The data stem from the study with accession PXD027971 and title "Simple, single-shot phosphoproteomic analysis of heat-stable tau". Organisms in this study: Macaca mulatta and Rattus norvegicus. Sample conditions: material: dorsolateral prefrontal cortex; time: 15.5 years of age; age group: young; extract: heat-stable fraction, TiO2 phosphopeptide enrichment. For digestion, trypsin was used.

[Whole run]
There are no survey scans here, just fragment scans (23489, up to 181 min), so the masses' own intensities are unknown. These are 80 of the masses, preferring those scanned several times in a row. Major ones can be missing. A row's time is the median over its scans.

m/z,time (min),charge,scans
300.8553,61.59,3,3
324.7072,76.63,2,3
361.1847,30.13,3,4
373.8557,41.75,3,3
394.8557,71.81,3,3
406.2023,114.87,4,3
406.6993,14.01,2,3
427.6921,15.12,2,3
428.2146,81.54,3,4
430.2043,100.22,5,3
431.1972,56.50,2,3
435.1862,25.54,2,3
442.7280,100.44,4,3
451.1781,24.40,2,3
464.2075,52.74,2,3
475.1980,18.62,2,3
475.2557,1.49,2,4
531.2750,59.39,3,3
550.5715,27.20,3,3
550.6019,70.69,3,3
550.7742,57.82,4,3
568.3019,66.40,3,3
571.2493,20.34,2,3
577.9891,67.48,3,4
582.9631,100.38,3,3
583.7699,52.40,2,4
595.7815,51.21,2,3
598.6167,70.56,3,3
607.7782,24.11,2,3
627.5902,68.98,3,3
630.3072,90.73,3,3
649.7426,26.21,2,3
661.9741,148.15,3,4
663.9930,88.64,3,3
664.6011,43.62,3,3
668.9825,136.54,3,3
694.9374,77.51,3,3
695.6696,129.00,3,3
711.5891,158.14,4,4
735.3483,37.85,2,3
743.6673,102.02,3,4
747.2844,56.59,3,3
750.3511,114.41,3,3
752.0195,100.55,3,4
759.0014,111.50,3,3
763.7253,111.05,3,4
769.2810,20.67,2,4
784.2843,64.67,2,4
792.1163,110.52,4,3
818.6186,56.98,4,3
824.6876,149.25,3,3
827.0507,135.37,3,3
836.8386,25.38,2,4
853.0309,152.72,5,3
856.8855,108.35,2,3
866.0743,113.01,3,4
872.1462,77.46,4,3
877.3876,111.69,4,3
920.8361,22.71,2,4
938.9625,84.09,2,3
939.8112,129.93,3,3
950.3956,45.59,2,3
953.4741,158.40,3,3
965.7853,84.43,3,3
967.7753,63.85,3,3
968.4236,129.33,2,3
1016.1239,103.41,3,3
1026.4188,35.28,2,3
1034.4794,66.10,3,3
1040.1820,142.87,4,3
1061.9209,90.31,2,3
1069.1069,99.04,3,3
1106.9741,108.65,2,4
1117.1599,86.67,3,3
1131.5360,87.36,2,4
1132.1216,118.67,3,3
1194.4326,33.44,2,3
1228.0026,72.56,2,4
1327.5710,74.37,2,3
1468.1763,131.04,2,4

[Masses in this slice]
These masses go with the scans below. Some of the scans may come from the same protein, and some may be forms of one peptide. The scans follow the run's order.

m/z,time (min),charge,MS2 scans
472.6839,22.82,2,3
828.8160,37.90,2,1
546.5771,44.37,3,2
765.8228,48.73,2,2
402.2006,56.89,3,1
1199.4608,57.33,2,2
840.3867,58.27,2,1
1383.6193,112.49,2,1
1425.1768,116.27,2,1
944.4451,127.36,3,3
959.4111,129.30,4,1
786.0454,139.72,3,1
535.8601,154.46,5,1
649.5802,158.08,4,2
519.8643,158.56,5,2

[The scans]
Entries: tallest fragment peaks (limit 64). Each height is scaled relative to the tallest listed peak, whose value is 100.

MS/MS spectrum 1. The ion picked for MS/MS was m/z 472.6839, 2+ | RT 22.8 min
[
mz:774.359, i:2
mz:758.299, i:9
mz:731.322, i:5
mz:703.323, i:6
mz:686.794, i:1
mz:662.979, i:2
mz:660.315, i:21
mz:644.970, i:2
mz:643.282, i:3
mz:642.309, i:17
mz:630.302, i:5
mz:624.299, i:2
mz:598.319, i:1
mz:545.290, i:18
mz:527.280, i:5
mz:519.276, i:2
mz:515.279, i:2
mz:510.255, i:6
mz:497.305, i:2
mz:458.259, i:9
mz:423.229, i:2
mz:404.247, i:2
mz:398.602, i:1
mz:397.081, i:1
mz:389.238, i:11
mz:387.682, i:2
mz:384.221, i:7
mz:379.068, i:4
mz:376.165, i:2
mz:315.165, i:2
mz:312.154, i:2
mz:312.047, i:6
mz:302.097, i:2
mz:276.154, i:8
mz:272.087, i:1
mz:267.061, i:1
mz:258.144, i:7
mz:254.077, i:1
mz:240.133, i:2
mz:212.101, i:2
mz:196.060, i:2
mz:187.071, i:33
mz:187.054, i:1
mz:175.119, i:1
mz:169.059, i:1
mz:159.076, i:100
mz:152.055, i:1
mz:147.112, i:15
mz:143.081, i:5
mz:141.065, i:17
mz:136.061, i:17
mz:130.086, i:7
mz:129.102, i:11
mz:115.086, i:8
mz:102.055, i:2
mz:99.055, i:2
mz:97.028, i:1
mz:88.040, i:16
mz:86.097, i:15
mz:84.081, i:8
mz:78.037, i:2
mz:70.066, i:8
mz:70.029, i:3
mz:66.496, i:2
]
Identified fragments:
mz,ion
147.112,y1
276.154,y2
389.238,y3
758.299,y6
187.071,b2
302.097,b3
129.102,y1-18
130.086,y1-17
258.144,y2-18
458.259,y4-98
545.290,y5-98
660.315,y6-98
169.059,b2-18
88.040,a1
159.076,a2
84.081,imm K-17
86.097,imm L/I
102.055,imm E
Sequence: DADSS[Phospho]IEK (85%) or DADS[Phospho]SIEK (10%)
The peaks do not settle the modification site.

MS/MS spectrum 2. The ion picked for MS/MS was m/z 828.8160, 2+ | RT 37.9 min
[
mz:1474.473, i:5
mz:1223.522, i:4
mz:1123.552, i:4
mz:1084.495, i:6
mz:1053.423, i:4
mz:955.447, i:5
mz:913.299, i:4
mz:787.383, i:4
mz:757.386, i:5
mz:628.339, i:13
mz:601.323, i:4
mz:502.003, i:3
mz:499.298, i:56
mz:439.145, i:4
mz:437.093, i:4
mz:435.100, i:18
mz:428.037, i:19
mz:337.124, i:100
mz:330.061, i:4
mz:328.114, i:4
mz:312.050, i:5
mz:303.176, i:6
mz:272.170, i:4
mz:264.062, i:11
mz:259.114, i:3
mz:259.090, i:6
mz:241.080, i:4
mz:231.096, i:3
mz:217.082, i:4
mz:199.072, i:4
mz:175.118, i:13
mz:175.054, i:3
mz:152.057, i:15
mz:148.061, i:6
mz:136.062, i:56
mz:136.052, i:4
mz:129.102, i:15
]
Identified fragments:
mz,ion
175.118,y1
303.176,y2
499.298,y4
628.339,y5
757.386,y6
1053.423,y8
259.090,b2
955.447,y8-98
1084.495,y9-98
241.080,b2-18
328.114,b3-18
231.096,a2
Sequence: EESEES[Phospho]EEEPVQR (99%)

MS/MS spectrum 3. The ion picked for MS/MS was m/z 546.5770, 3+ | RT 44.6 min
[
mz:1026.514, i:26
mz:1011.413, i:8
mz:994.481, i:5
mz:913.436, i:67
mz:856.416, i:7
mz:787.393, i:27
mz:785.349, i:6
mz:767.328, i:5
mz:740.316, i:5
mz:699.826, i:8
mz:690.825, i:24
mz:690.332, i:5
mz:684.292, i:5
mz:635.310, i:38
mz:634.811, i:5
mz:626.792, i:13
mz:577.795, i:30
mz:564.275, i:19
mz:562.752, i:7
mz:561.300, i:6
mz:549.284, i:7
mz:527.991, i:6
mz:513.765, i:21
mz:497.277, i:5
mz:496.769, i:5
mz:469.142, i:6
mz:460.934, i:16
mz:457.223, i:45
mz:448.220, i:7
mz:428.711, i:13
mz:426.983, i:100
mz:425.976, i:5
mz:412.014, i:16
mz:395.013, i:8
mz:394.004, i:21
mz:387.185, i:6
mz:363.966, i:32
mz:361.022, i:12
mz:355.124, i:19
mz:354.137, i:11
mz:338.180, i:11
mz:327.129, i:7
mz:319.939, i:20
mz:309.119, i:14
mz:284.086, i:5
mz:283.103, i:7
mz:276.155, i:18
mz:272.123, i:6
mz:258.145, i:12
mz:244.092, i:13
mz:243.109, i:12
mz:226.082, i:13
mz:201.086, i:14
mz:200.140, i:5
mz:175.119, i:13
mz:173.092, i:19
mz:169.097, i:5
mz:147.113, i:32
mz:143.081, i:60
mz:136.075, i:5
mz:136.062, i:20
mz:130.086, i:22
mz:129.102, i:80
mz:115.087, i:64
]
Identified fragments:
mz,ion
147.113,y1
276.155,y2
561.300,y4
787.393,y6
1011.413,y8
562.752,y9(2+)
143.081,b2
272.123,b3
129.102,y1-18
130.086,y1-17
258.145,y2-18
387.185,y3-18
856.416,y7-98
428.711,y7-98(2+)
913.436,y8-98
457.223,y8-98(2+)
1026.514,y9-98
513.765,y9-98(2+)
549.284,y10-98(2+)
577.795,y11-98(2+)
634.811,y12-98(2+)
115.087,a2
173.092,int AE-28
201.086,int AE
226.082,int EN-18
243.109,int NGA
244.092,int EN
Sequence: AAENGALGS[Phospho]PEREEK (99%)

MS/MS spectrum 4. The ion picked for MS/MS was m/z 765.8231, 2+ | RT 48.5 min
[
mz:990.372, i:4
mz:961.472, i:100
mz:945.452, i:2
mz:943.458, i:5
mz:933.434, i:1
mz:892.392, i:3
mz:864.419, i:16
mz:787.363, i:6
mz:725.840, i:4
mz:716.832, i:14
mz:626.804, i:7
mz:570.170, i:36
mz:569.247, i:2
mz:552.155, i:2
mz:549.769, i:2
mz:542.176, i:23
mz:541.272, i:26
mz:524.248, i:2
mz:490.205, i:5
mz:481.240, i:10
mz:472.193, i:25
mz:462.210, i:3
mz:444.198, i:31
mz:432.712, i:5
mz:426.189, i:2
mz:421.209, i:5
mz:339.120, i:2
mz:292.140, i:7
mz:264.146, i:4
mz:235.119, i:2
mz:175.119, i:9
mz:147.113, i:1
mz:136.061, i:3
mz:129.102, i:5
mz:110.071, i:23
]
Identified fragments:
mz,ion
175.119,y1
541.272,y5
864.419,y8
432.712,y8(2+)
961.472,y9
481.240,y9(2+)
549.769,y10(2+)
626.804,y12(2+)
570.170,b5
990.372,b9
524.248,y5-17
943.458,y9-18
472.193,b5-98
552.155,b5-18
569.247,b6-98
892.392,b9-98
542.176,a5
716.832,p-98(2+)
235.119,int HP
292.140,int PGH
421.209,int PPPE
110.071,imm H
Sequence: [Gln->pyro-Glu]-QS[Phospho]PGHPPPEPGPDR (90%)

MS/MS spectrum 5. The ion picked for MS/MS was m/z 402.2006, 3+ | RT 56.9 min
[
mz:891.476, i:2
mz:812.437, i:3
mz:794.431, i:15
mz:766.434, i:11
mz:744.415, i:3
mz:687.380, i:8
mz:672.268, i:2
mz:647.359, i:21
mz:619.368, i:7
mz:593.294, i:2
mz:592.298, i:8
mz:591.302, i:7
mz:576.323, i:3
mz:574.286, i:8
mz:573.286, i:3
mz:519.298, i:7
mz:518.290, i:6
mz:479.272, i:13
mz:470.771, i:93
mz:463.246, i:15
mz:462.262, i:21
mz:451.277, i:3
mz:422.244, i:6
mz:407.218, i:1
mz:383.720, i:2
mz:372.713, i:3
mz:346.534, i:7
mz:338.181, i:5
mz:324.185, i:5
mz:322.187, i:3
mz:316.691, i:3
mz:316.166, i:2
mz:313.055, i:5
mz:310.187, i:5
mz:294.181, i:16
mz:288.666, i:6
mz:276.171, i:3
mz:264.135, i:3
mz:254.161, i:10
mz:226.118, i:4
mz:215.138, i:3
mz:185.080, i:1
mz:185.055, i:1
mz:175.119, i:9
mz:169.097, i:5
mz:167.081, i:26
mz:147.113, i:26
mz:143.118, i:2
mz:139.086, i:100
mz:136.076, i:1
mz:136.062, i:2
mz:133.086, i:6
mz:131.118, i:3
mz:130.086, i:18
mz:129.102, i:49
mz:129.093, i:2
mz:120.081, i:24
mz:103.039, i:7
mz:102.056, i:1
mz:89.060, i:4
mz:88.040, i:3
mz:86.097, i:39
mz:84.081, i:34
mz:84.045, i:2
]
Identified fragments:
mz,ion
147.113,y1
294.181,y2
687.380,y6
422.244,y7(2+)
470.771,y8(2+)
519.298,y9(2+)
346.534,y9(3+)
129.102,y1-18
130.086,y1-17
276.171,y2-18
167.081,b2-98
264.135,b3-98
407.218,b8-98(2+)
316.166,int PAF
479.272,int PRPQ
576.323,int PPRPQ
647.359,int PRPQPA
84.045,imm Q-17
84.081,imm K-17
120.081,imm F
Sequence: S[Phospho]PPRPQPAFK (99%)

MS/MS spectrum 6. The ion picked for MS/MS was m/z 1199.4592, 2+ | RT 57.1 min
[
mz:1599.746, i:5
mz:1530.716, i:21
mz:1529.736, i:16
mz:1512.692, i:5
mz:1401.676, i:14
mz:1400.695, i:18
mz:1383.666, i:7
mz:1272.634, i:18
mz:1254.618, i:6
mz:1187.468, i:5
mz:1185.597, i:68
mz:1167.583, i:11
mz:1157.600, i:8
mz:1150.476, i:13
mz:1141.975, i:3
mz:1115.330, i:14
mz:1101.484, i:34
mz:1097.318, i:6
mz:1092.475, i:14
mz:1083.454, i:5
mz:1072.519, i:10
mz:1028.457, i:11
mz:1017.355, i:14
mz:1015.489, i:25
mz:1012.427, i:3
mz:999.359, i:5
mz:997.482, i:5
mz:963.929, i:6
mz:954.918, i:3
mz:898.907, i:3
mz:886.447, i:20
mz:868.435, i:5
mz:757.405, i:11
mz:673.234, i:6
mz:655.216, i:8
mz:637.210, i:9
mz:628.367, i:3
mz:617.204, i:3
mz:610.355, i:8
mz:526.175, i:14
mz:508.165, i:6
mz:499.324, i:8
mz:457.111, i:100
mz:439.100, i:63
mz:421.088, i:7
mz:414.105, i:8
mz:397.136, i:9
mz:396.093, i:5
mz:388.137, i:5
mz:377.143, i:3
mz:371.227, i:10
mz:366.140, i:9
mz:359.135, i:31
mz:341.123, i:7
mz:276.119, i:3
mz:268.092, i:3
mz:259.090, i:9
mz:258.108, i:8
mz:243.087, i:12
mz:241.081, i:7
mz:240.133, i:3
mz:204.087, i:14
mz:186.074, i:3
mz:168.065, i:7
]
Identified fragments: none made
Sequence: not identified

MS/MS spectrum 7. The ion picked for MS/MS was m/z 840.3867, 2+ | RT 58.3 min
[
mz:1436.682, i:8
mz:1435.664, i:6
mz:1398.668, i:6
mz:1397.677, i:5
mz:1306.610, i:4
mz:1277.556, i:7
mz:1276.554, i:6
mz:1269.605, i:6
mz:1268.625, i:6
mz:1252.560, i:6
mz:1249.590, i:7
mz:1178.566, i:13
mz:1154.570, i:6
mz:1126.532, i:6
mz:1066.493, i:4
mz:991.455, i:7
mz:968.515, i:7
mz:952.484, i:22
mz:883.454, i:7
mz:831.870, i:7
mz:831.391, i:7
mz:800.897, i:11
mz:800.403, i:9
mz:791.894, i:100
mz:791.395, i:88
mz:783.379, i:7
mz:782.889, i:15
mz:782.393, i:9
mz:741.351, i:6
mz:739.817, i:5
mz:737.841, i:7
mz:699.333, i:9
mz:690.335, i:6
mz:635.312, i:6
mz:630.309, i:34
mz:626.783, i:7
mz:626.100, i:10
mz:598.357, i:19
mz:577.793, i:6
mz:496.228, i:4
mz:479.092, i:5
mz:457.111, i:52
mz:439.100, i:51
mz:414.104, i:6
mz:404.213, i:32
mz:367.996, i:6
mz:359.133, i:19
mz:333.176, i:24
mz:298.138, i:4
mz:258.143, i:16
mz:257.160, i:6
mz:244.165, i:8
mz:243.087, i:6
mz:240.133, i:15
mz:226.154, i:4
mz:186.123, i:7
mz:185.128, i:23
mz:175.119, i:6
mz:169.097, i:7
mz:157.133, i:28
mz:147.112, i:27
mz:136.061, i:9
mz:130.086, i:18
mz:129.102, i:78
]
Identified fragments:
mz,ion
147.112,y1
333.176,y3
404.213,y4
630.309,y6
1066.493,y9
1252.560,y11
626.783,y11(2+)
185.128,b2
883.454,b8
1276.554,b11
129.102,y1-18
130.086,y1-17
258.143,y2-18
699.333,y7-98
968.515,y9-98
1154.570,y11-98
577.793,y11-98(2+)
1268.625,y12-98
739.817,y13-17(2+)
952.484,b9-98
157.133,a2
791.395,p-98(2+)
831.870,p-17(2+)
298.138,int PEA
791.894,p-98(2+) M+1
1277.556,b11 M+1
Sequence: ALENGELRS[Phospho]PEAGEK (99%)

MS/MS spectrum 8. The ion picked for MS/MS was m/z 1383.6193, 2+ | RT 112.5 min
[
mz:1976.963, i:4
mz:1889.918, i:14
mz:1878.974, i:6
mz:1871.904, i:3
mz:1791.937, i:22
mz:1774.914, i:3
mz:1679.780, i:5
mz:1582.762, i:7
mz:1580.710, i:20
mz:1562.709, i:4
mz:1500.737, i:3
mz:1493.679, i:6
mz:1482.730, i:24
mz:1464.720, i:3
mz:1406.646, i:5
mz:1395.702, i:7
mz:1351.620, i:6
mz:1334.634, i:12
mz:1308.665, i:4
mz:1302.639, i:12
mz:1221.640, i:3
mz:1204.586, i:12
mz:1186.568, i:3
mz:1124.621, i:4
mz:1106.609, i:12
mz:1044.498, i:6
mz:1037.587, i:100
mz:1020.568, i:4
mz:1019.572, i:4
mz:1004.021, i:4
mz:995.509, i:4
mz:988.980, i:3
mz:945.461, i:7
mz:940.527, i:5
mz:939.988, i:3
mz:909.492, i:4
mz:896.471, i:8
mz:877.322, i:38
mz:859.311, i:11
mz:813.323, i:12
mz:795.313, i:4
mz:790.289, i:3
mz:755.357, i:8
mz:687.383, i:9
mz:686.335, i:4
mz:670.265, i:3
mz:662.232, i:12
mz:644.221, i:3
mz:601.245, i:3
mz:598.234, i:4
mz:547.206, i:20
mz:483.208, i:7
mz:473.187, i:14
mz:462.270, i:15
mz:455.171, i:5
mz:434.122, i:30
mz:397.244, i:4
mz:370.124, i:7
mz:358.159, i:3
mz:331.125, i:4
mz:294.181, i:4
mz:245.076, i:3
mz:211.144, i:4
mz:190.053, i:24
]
Identified fragments:
mz,ion
294.181,y2
462.270,y4
687.383,y6
940.527,y8
1037.587,y9
1204.586,y10
1406.646,y12
1493.679,y13
1580.710,y14
1679.780,y15
1889.918,y17
945.461,y17(2+)
1976.963,y18
988.980,y18(2+)
190.053,b1
434.122,b3
547.206,b4
662.232,b5
790.289,b6
877.322,b7
1020.568,y9-17
1106.609,y10-98
1186.568,y10-18
1221.640,y11-98
1308.665,y12-98
1395.702,y13-98
1482.730,y14-98
1562.709,y14-18
1791.937,y17-98
1871.904,y17-18
896.471,y17-98(2+)
1878.974,y18-98
939.988,y18-98(2+)
1004.021,y19-98(2+)
1044.498,y19-17(2+)
370.124,b3-64
483.208,b4-64
598.234,b5-64
644.221,b5-18
813.323,b7-64
859.311,b7-18
1334.634,p-98(2+)
1351.620,p-64(2+)
211.144,int PL
245.076,int ED
331.125,int DQS
358.159,int EDL
397.244,int SPLV
473.187,int EDLD
Sequence: [Acetyl]-M[Oxidation]EDLDQSPLVSSSDS[Phospho]PPRPQPAFK (99%)

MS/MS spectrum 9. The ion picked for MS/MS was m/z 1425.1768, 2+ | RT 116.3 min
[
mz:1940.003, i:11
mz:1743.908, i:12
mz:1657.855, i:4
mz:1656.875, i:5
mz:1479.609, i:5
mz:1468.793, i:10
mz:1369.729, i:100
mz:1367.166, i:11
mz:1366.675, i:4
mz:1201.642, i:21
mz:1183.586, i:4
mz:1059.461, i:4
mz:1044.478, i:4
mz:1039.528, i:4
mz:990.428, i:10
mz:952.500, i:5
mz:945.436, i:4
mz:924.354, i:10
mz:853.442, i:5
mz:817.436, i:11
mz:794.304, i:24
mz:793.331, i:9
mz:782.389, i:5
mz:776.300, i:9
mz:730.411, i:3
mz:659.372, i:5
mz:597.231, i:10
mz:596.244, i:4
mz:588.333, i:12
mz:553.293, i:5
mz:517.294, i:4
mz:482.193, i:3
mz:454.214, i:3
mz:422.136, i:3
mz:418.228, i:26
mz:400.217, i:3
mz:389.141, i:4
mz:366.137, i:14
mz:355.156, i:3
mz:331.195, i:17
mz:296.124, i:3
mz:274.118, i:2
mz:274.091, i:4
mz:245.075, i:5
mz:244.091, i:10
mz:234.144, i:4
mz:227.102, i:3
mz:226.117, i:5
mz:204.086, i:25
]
Identified fragments:
mz,ion
234.144,y2
331.195,y3
418.228,y4
517.294,y5
588.333,y6
659.372,y7
730.411,y8
817.436,y9
1201.642,y13
1369.729,y15
1468.793,y16
1656.875,y18
1743.908,y19
226.117,b2
1479.609,b13
400.217,y4-18
296.124,b3-17
596.244,b5-18
597.231,b5-17
244.091,int DQ
274.118,int SW
389.141,int SWD
553.293,int PAPSSL
Sequence: QPSWDQS[Phospho]PVSSTVPAPSSLSAAAVSPSK isolated at M+1 (98%)

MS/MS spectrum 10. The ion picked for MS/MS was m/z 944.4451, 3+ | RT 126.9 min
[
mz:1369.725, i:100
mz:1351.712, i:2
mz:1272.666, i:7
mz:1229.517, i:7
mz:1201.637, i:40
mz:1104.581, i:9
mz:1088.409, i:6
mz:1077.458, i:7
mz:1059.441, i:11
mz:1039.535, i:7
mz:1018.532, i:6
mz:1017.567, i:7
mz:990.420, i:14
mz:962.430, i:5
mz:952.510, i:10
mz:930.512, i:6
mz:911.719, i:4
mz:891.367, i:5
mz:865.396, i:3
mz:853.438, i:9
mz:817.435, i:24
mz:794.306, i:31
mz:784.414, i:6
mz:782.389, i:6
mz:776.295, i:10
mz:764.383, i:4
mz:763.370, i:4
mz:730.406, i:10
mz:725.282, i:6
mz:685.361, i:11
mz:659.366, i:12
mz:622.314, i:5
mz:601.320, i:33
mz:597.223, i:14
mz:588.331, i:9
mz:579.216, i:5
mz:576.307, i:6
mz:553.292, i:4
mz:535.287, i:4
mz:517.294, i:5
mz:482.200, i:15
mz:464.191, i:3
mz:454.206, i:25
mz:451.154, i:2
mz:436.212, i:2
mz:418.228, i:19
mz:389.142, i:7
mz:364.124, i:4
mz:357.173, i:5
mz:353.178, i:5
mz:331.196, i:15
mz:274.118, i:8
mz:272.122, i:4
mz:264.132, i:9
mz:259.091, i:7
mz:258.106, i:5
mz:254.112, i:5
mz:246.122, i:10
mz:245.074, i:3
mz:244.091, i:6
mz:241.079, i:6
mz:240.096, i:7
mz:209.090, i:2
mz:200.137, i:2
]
Identified fragments:
mz,ion
331.196,y3
418.228,y4
517.294,y5
588.331,y6
659.366,y7
730.406,y8
817.435,y9
930.512,y10
1104.581,y12
1201.637,y13
601.320,y13(2+)
1272.666,y14
1369.725,y15
685.361,y15(2+)
209.090,b2
482.200,b4
597.223,b5
725.282,b6
1088.409,b9
1351.712,y15-18
464.191,b4-18
579.216,b5-18
794.306,b7-98
891.367,b8-98
990.420,b9-98
1077.458,b10-98
454.206,a4
244.091,int DQ
246.122,int SW-28
254.112,int PSS-18
272.122,int PSS
274.118,int SW
353.178,int PAPS
364.124,int S[Phospho]PV
389.142,int SWD
451.154,int S[Phospho]PVS
553.292,int PAPSSL
Sequence: [Gln->pyro-Glu]-QPSWDQS[Phospho]PVSSTVPAPSSLSAAAVSPSK (98%)

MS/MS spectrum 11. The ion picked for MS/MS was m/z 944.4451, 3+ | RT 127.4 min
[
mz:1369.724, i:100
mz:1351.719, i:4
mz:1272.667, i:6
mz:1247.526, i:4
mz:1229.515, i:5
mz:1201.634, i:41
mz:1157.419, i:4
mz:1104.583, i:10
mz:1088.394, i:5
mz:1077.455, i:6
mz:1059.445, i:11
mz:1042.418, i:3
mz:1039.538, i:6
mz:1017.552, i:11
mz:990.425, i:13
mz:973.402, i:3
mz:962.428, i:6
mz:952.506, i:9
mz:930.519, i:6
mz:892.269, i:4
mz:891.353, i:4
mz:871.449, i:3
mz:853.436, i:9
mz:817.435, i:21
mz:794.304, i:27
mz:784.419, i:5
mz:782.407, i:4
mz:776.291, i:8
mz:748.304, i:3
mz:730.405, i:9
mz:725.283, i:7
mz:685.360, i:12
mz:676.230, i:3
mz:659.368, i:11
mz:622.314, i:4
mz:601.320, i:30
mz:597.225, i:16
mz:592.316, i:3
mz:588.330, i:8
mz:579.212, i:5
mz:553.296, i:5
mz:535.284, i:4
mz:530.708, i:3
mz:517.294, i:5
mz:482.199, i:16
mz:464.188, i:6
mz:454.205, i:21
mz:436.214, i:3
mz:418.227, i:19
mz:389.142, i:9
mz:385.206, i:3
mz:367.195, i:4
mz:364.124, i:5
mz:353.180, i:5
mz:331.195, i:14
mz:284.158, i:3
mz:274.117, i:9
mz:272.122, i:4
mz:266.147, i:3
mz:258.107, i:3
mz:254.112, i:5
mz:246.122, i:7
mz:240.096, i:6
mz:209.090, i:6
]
The same precursor as scan 10. Recurring here: scan 10's y9, y10, y12, y13, y13(2+), y14, y15 and y15(2+).
Identified fragments:
mz,ion
331.195,y3
418.227,y4
517.294,y5
588.330,y6
659.368,y7
730.405,y8
817.435,y9
930.519,y10
1017.552,y11
1104.583,y12
1201.634,y13
601.320,y13(2+)
1272.667,y14
1369.724,y15
685.360,y15(2+)
209.090,b2
482.199,b4
597.225,b5
725.283,b6
1088.394,b9
592.316,y13-18(2+)
1351.719,y15-18
464.188,b4-18
579.212,b5-18
794.304,b7-98
891.353,b8-98
990.425,b9-98
1077.455,b10-98
1157.419,b10-18
454.205,a4
246.122,int SW-28
254.112,int PSS-18
266.147,int PAP
272.122,int PSS
274.117,int SW
284.158,int PVS
353.180,int PAPS
364.124,int S[Phospho]PV
385.206,int STVP
389.142,int SWD
553.296,int PAPSSL
Sequence: [Gln->pyro-Glu]-QPSWDQS[Phospho]PVSSTVPAPSSLSAAAVSPSK (99%)

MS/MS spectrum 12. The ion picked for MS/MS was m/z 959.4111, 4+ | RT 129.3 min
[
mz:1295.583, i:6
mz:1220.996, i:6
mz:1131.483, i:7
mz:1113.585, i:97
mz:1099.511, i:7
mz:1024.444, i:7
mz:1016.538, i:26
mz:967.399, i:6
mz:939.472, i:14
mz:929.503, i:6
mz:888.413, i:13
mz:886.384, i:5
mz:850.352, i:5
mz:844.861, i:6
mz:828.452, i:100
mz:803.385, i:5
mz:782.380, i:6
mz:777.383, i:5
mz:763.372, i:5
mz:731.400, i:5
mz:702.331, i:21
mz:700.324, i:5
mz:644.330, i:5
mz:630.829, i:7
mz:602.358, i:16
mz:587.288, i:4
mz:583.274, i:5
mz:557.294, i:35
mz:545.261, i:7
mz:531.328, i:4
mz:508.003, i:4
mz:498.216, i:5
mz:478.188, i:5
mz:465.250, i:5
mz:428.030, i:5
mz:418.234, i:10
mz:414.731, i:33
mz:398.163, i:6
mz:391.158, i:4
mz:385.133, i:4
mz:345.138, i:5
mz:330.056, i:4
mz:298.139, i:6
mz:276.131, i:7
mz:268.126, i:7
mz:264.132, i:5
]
Identified fragments:
mz,ion
418.234,y3
531.328,y4
602.358,y5
731.400,y6
828.452,y7
414.731,y7(2+)
929.503,y8
465.250,y8(2+)
1016.538,y9
1113.585,y10
557.294,y10(2+)
630.829,y11(2+)
782.380,y14(2+)
276.131,b3
391.158,b4
478.188,b5
888.413,y16-17(2+)
886.384,b16-17(2+)
298.139,int PEA
Sequence: GFADSLEQTNHEKDSESS[Phospho]NDDTSFPSTPEAIKDR (25%) or GFADSLEQTNHEKDS[Phospho]ESSNDDTSFPSTPEAIKDR (25%) or GFADSLEQTNHEKDSES[Phospho]SNDDTSFPSTPEAIKDR (25%) or GFADSLEQT[Phospho]NHEKDSESSNDDTSFPSTPEAIKDR (10%)
The peaks do not settle the modification site.

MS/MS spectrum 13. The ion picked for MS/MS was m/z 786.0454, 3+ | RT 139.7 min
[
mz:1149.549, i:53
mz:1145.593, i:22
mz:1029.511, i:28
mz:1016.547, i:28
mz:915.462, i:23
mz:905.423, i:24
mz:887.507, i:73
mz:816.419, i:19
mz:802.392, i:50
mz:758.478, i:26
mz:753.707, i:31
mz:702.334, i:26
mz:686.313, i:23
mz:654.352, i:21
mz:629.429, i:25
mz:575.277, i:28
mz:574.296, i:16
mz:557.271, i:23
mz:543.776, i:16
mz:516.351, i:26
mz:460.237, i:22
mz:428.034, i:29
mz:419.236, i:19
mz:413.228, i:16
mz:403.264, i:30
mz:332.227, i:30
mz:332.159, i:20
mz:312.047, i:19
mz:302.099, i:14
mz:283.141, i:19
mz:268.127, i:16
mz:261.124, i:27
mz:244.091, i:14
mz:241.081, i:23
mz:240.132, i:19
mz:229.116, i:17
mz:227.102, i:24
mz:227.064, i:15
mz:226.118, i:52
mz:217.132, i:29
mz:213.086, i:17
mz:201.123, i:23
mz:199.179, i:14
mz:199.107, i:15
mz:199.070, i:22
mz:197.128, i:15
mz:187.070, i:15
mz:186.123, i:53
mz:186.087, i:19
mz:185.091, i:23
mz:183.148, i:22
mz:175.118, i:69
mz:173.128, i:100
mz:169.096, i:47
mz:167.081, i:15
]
Identified fragments:
mz,ion
332.227,y3
403.264,y4
516.351,y5
629.429,y6
758.478,y7
887.507,y8
1016.547,y9
1145.593,y10
201.123,b2
802.392,b7
915.462,b8
1029.511,y18-98(2+)
557.271,b10-98(2+)
686.313,b12-98(2+)
173.128,a2
Sequence: SLKESEQLS[Phospho]EEEEEILAGKK (98%)

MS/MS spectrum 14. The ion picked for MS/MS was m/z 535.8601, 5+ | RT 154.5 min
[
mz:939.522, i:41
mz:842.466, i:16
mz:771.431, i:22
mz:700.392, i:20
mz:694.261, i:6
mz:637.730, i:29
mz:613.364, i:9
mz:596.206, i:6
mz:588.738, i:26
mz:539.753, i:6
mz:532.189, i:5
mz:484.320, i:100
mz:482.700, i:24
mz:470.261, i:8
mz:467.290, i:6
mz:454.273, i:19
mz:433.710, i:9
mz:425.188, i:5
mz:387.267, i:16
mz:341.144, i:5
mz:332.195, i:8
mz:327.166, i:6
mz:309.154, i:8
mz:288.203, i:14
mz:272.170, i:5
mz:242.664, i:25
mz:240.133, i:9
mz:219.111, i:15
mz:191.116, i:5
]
Identified fragments:
mz,ion
288.203,y2
387.267,y3
484.320,y4
242.664,y4(2+)
613.364,y5
700.392,y6
771.431,y7
842.466,y8
939.522,y9
470.261,y9(2+)
341.144,b6(2+)
596.206,b10(2+)
467.290,y4-17
425.188,b8-98(2+)
482.700,b9-98(2+)
637.730,b11-18(2+)
694.261,b12-18(2+)
191.116,int FA-28
219.111,int FA
240.133,int PAA
327.166,int PAAS
332.195,int LFA
Sequence: RRGS[Phospho]SGS[Phospho]VDETLFALPAASEPVIR (35%) or RRGSS[Phospho]GS[Phospho]VDETLFALPAASEPVIR (35%) or RRGS[Phospho]S[Phospho]GSVDETLFALPAASEPVIR (25%)
The peaks do not settle the modification site.

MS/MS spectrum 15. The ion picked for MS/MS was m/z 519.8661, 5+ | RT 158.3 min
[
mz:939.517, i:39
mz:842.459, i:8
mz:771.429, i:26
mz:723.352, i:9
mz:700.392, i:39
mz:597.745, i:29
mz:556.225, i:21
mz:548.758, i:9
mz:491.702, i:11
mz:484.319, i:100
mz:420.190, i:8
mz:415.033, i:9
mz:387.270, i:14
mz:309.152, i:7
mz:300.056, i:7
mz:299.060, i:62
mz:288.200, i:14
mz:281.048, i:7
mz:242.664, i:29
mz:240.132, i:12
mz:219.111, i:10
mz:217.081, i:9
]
Identified fragments:
mz,ion
288.200,y2
387.270,y3
484.319,y4
242.664,y4(2+)
700.392,y6
771.429,y7
842.459,y8
939.517,y9
491.702,b9(2+)
556.225,b10(2+)
597.745,b11-18(2+)
723.352,b14-98(2+)
217.081,int SE
219.111,int FA
240.132,int PAA
Sequence: RRGSSGS[Phospho]VDETLFALPAASEPVIR (30%) or RRGSS[Phospho]GSVDETLFALPAASEPVIR (30%) or RRGS[Phospho]SGSVDETLFALPAASEPVIR (30%)
The peaks do not settle the modification site.

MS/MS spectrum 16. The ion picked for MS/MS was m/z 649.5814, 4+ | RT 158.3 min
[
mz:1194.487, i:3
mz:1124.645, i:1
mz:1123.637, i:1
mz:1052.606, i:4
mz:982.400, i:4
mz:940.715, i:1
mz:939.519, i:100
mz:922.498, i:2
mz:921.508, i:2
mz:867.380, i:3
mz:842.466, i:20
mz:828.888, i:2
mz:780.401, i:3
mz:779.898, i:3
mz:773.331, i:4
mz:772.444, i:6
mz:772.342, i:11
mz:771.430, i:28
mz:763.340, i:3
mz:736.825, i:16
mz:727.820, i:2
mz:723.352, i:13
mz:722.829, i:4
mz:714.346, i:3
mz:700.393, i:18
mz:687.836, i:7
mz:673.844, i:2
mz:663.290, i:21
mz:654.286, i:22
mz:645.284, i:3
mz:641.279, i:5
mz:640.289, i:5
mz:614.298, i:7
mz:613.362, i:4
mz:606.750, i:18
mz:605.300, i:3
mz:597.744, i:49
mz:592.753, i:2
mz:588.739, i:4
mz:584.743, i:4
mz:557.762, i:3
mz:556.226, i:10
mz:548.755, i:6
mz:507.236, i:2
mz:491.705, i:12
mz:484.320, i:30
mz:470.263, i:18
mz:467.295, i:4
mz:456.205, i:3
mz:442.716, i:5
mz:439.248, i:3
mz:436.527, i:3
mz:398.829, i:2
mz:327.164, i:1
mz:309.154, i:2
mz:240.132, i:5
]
Identified fragments:
mz,ion
484.320,y4
613.362,y5
700.393,y6
771.430,y7
842.466,y8
939.519,y9
470.263,y9(2+)
1052.606,y10
1123.637,y11
867.380,b8
982.400,b9
491.705,b9(2+)
556.226,b10(2+)
606.750,b11(2+)
663.290,b12(2+)
736.825,b13(2+)
772.342,b14(2+)
828.888,b15(2+)
467.295,y4-17
921.508,y9-18
922.498,y9-17
439.248,b4-98
442.716,b9-98(2+)
507.236,b10-98(2+)
1194.487,b11-18
557.762,b11-98(2+)
597.744,b11-18(2+)
614.298,b12-98(2+)
654.286,b12-18(2+)
687.836,b13-98(2+)
727.820,b13-18(2+)
723.352,b14-98(2+)
763.340,b14-18(2+)
779.898,b15-98(2+)
240.132,int PAA
327.164,int PAAS
456.205,int PAASE
780.401,b15-98(2+) M+1
1124.645,y11 M+1
Sequence: RRGS[Phospho]SGSVDETLFALPAASEPVIR (35%) or RRGSS[Phospho]GSVDETLFALPAASEPVIR (35%) or RRGSSGS[Phospho]VDETLFALPAASEPVIR (30%)
The peaks do not settle the modification site.

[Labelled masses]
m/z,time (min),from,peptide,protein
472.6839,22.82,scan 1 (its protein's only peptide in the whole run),DADSS[Phospho]IEK (site uncertain),Tac1 (rests on one peptide)
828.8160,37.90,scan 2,EESEES[Phospho]EEEPVQR,HIRIP3
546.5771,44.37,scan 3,AAENGALGS[Phospho]PEREEK,LMTK3
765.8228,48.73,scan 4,[Gln->pyro-Glu]-QS[Phospho]PGHPPPEPGPDR,PRKAR2A
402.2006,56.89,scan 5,S[Phospho]PPRPQPAFK,RTN4
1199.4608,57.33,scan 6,unassigned,-
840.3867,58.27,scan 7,ALENGELRS[Phospho]PEAGEK,LMTK3
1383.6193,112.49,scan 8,[Acetyl]-M[Oxidation]EDLDQSPLVSSSDS[Phospho]PPRPQPAFK,RTN4
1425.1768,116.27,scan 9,QPSWDQS[Phospho]PVSSTVPAPSSLSAAAVSPSK isolated at M+1,a variant or close relative of RTN4
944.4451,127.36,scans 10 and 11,[Gln->pyro-Glu]-QPSWDQS[Phospho]PVSSTVPAPSSLSAAAVSPSK,a variant or close relative of RTN4
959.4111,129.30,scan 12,GFADSLEQTNHEKDSESS[Phospho]NDDTSFPSTPEAIKDR (only a guess),"RTN4, if the peptide is right"
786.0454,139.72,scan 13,SLKESEQLS[Phospho]EEEEEILAGKK,HIRIP3
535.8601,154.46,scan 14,RRGS[Phospho]SGS[Phospho]VDETLFALPAASEPVIR (site uncertain),RTN4
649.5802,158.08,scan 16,RRGS[Phospho]SGSVDETLFALPAASEPVIR (site uncertain),RTN4
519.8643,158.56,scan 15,RRGSSGS[Phospho]VDETLFALPAASEPVIR (site uncertain),RTN4

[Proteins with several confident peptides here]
- Scans 2 and 13: 2 peptides of HIRA interacting protein 3 (HIRIP3, F6UD07). These scans cover residues 440-452 and 465-484 of its 800 residues.
- Scans 3 and 7: 2 peptides of non-specific serine/threonine protein kinase (LMTK3, F6ZF93). These scans cover residues 972-986 and 1002-1016 of its 1489 residues.
- Scans 5, 8, 9, 10, 11, 14, 15 and 16: 4 peptides of Reticulon (RTN4, F6UZQ6) or of its close relatives. Scan 12 may belong here too.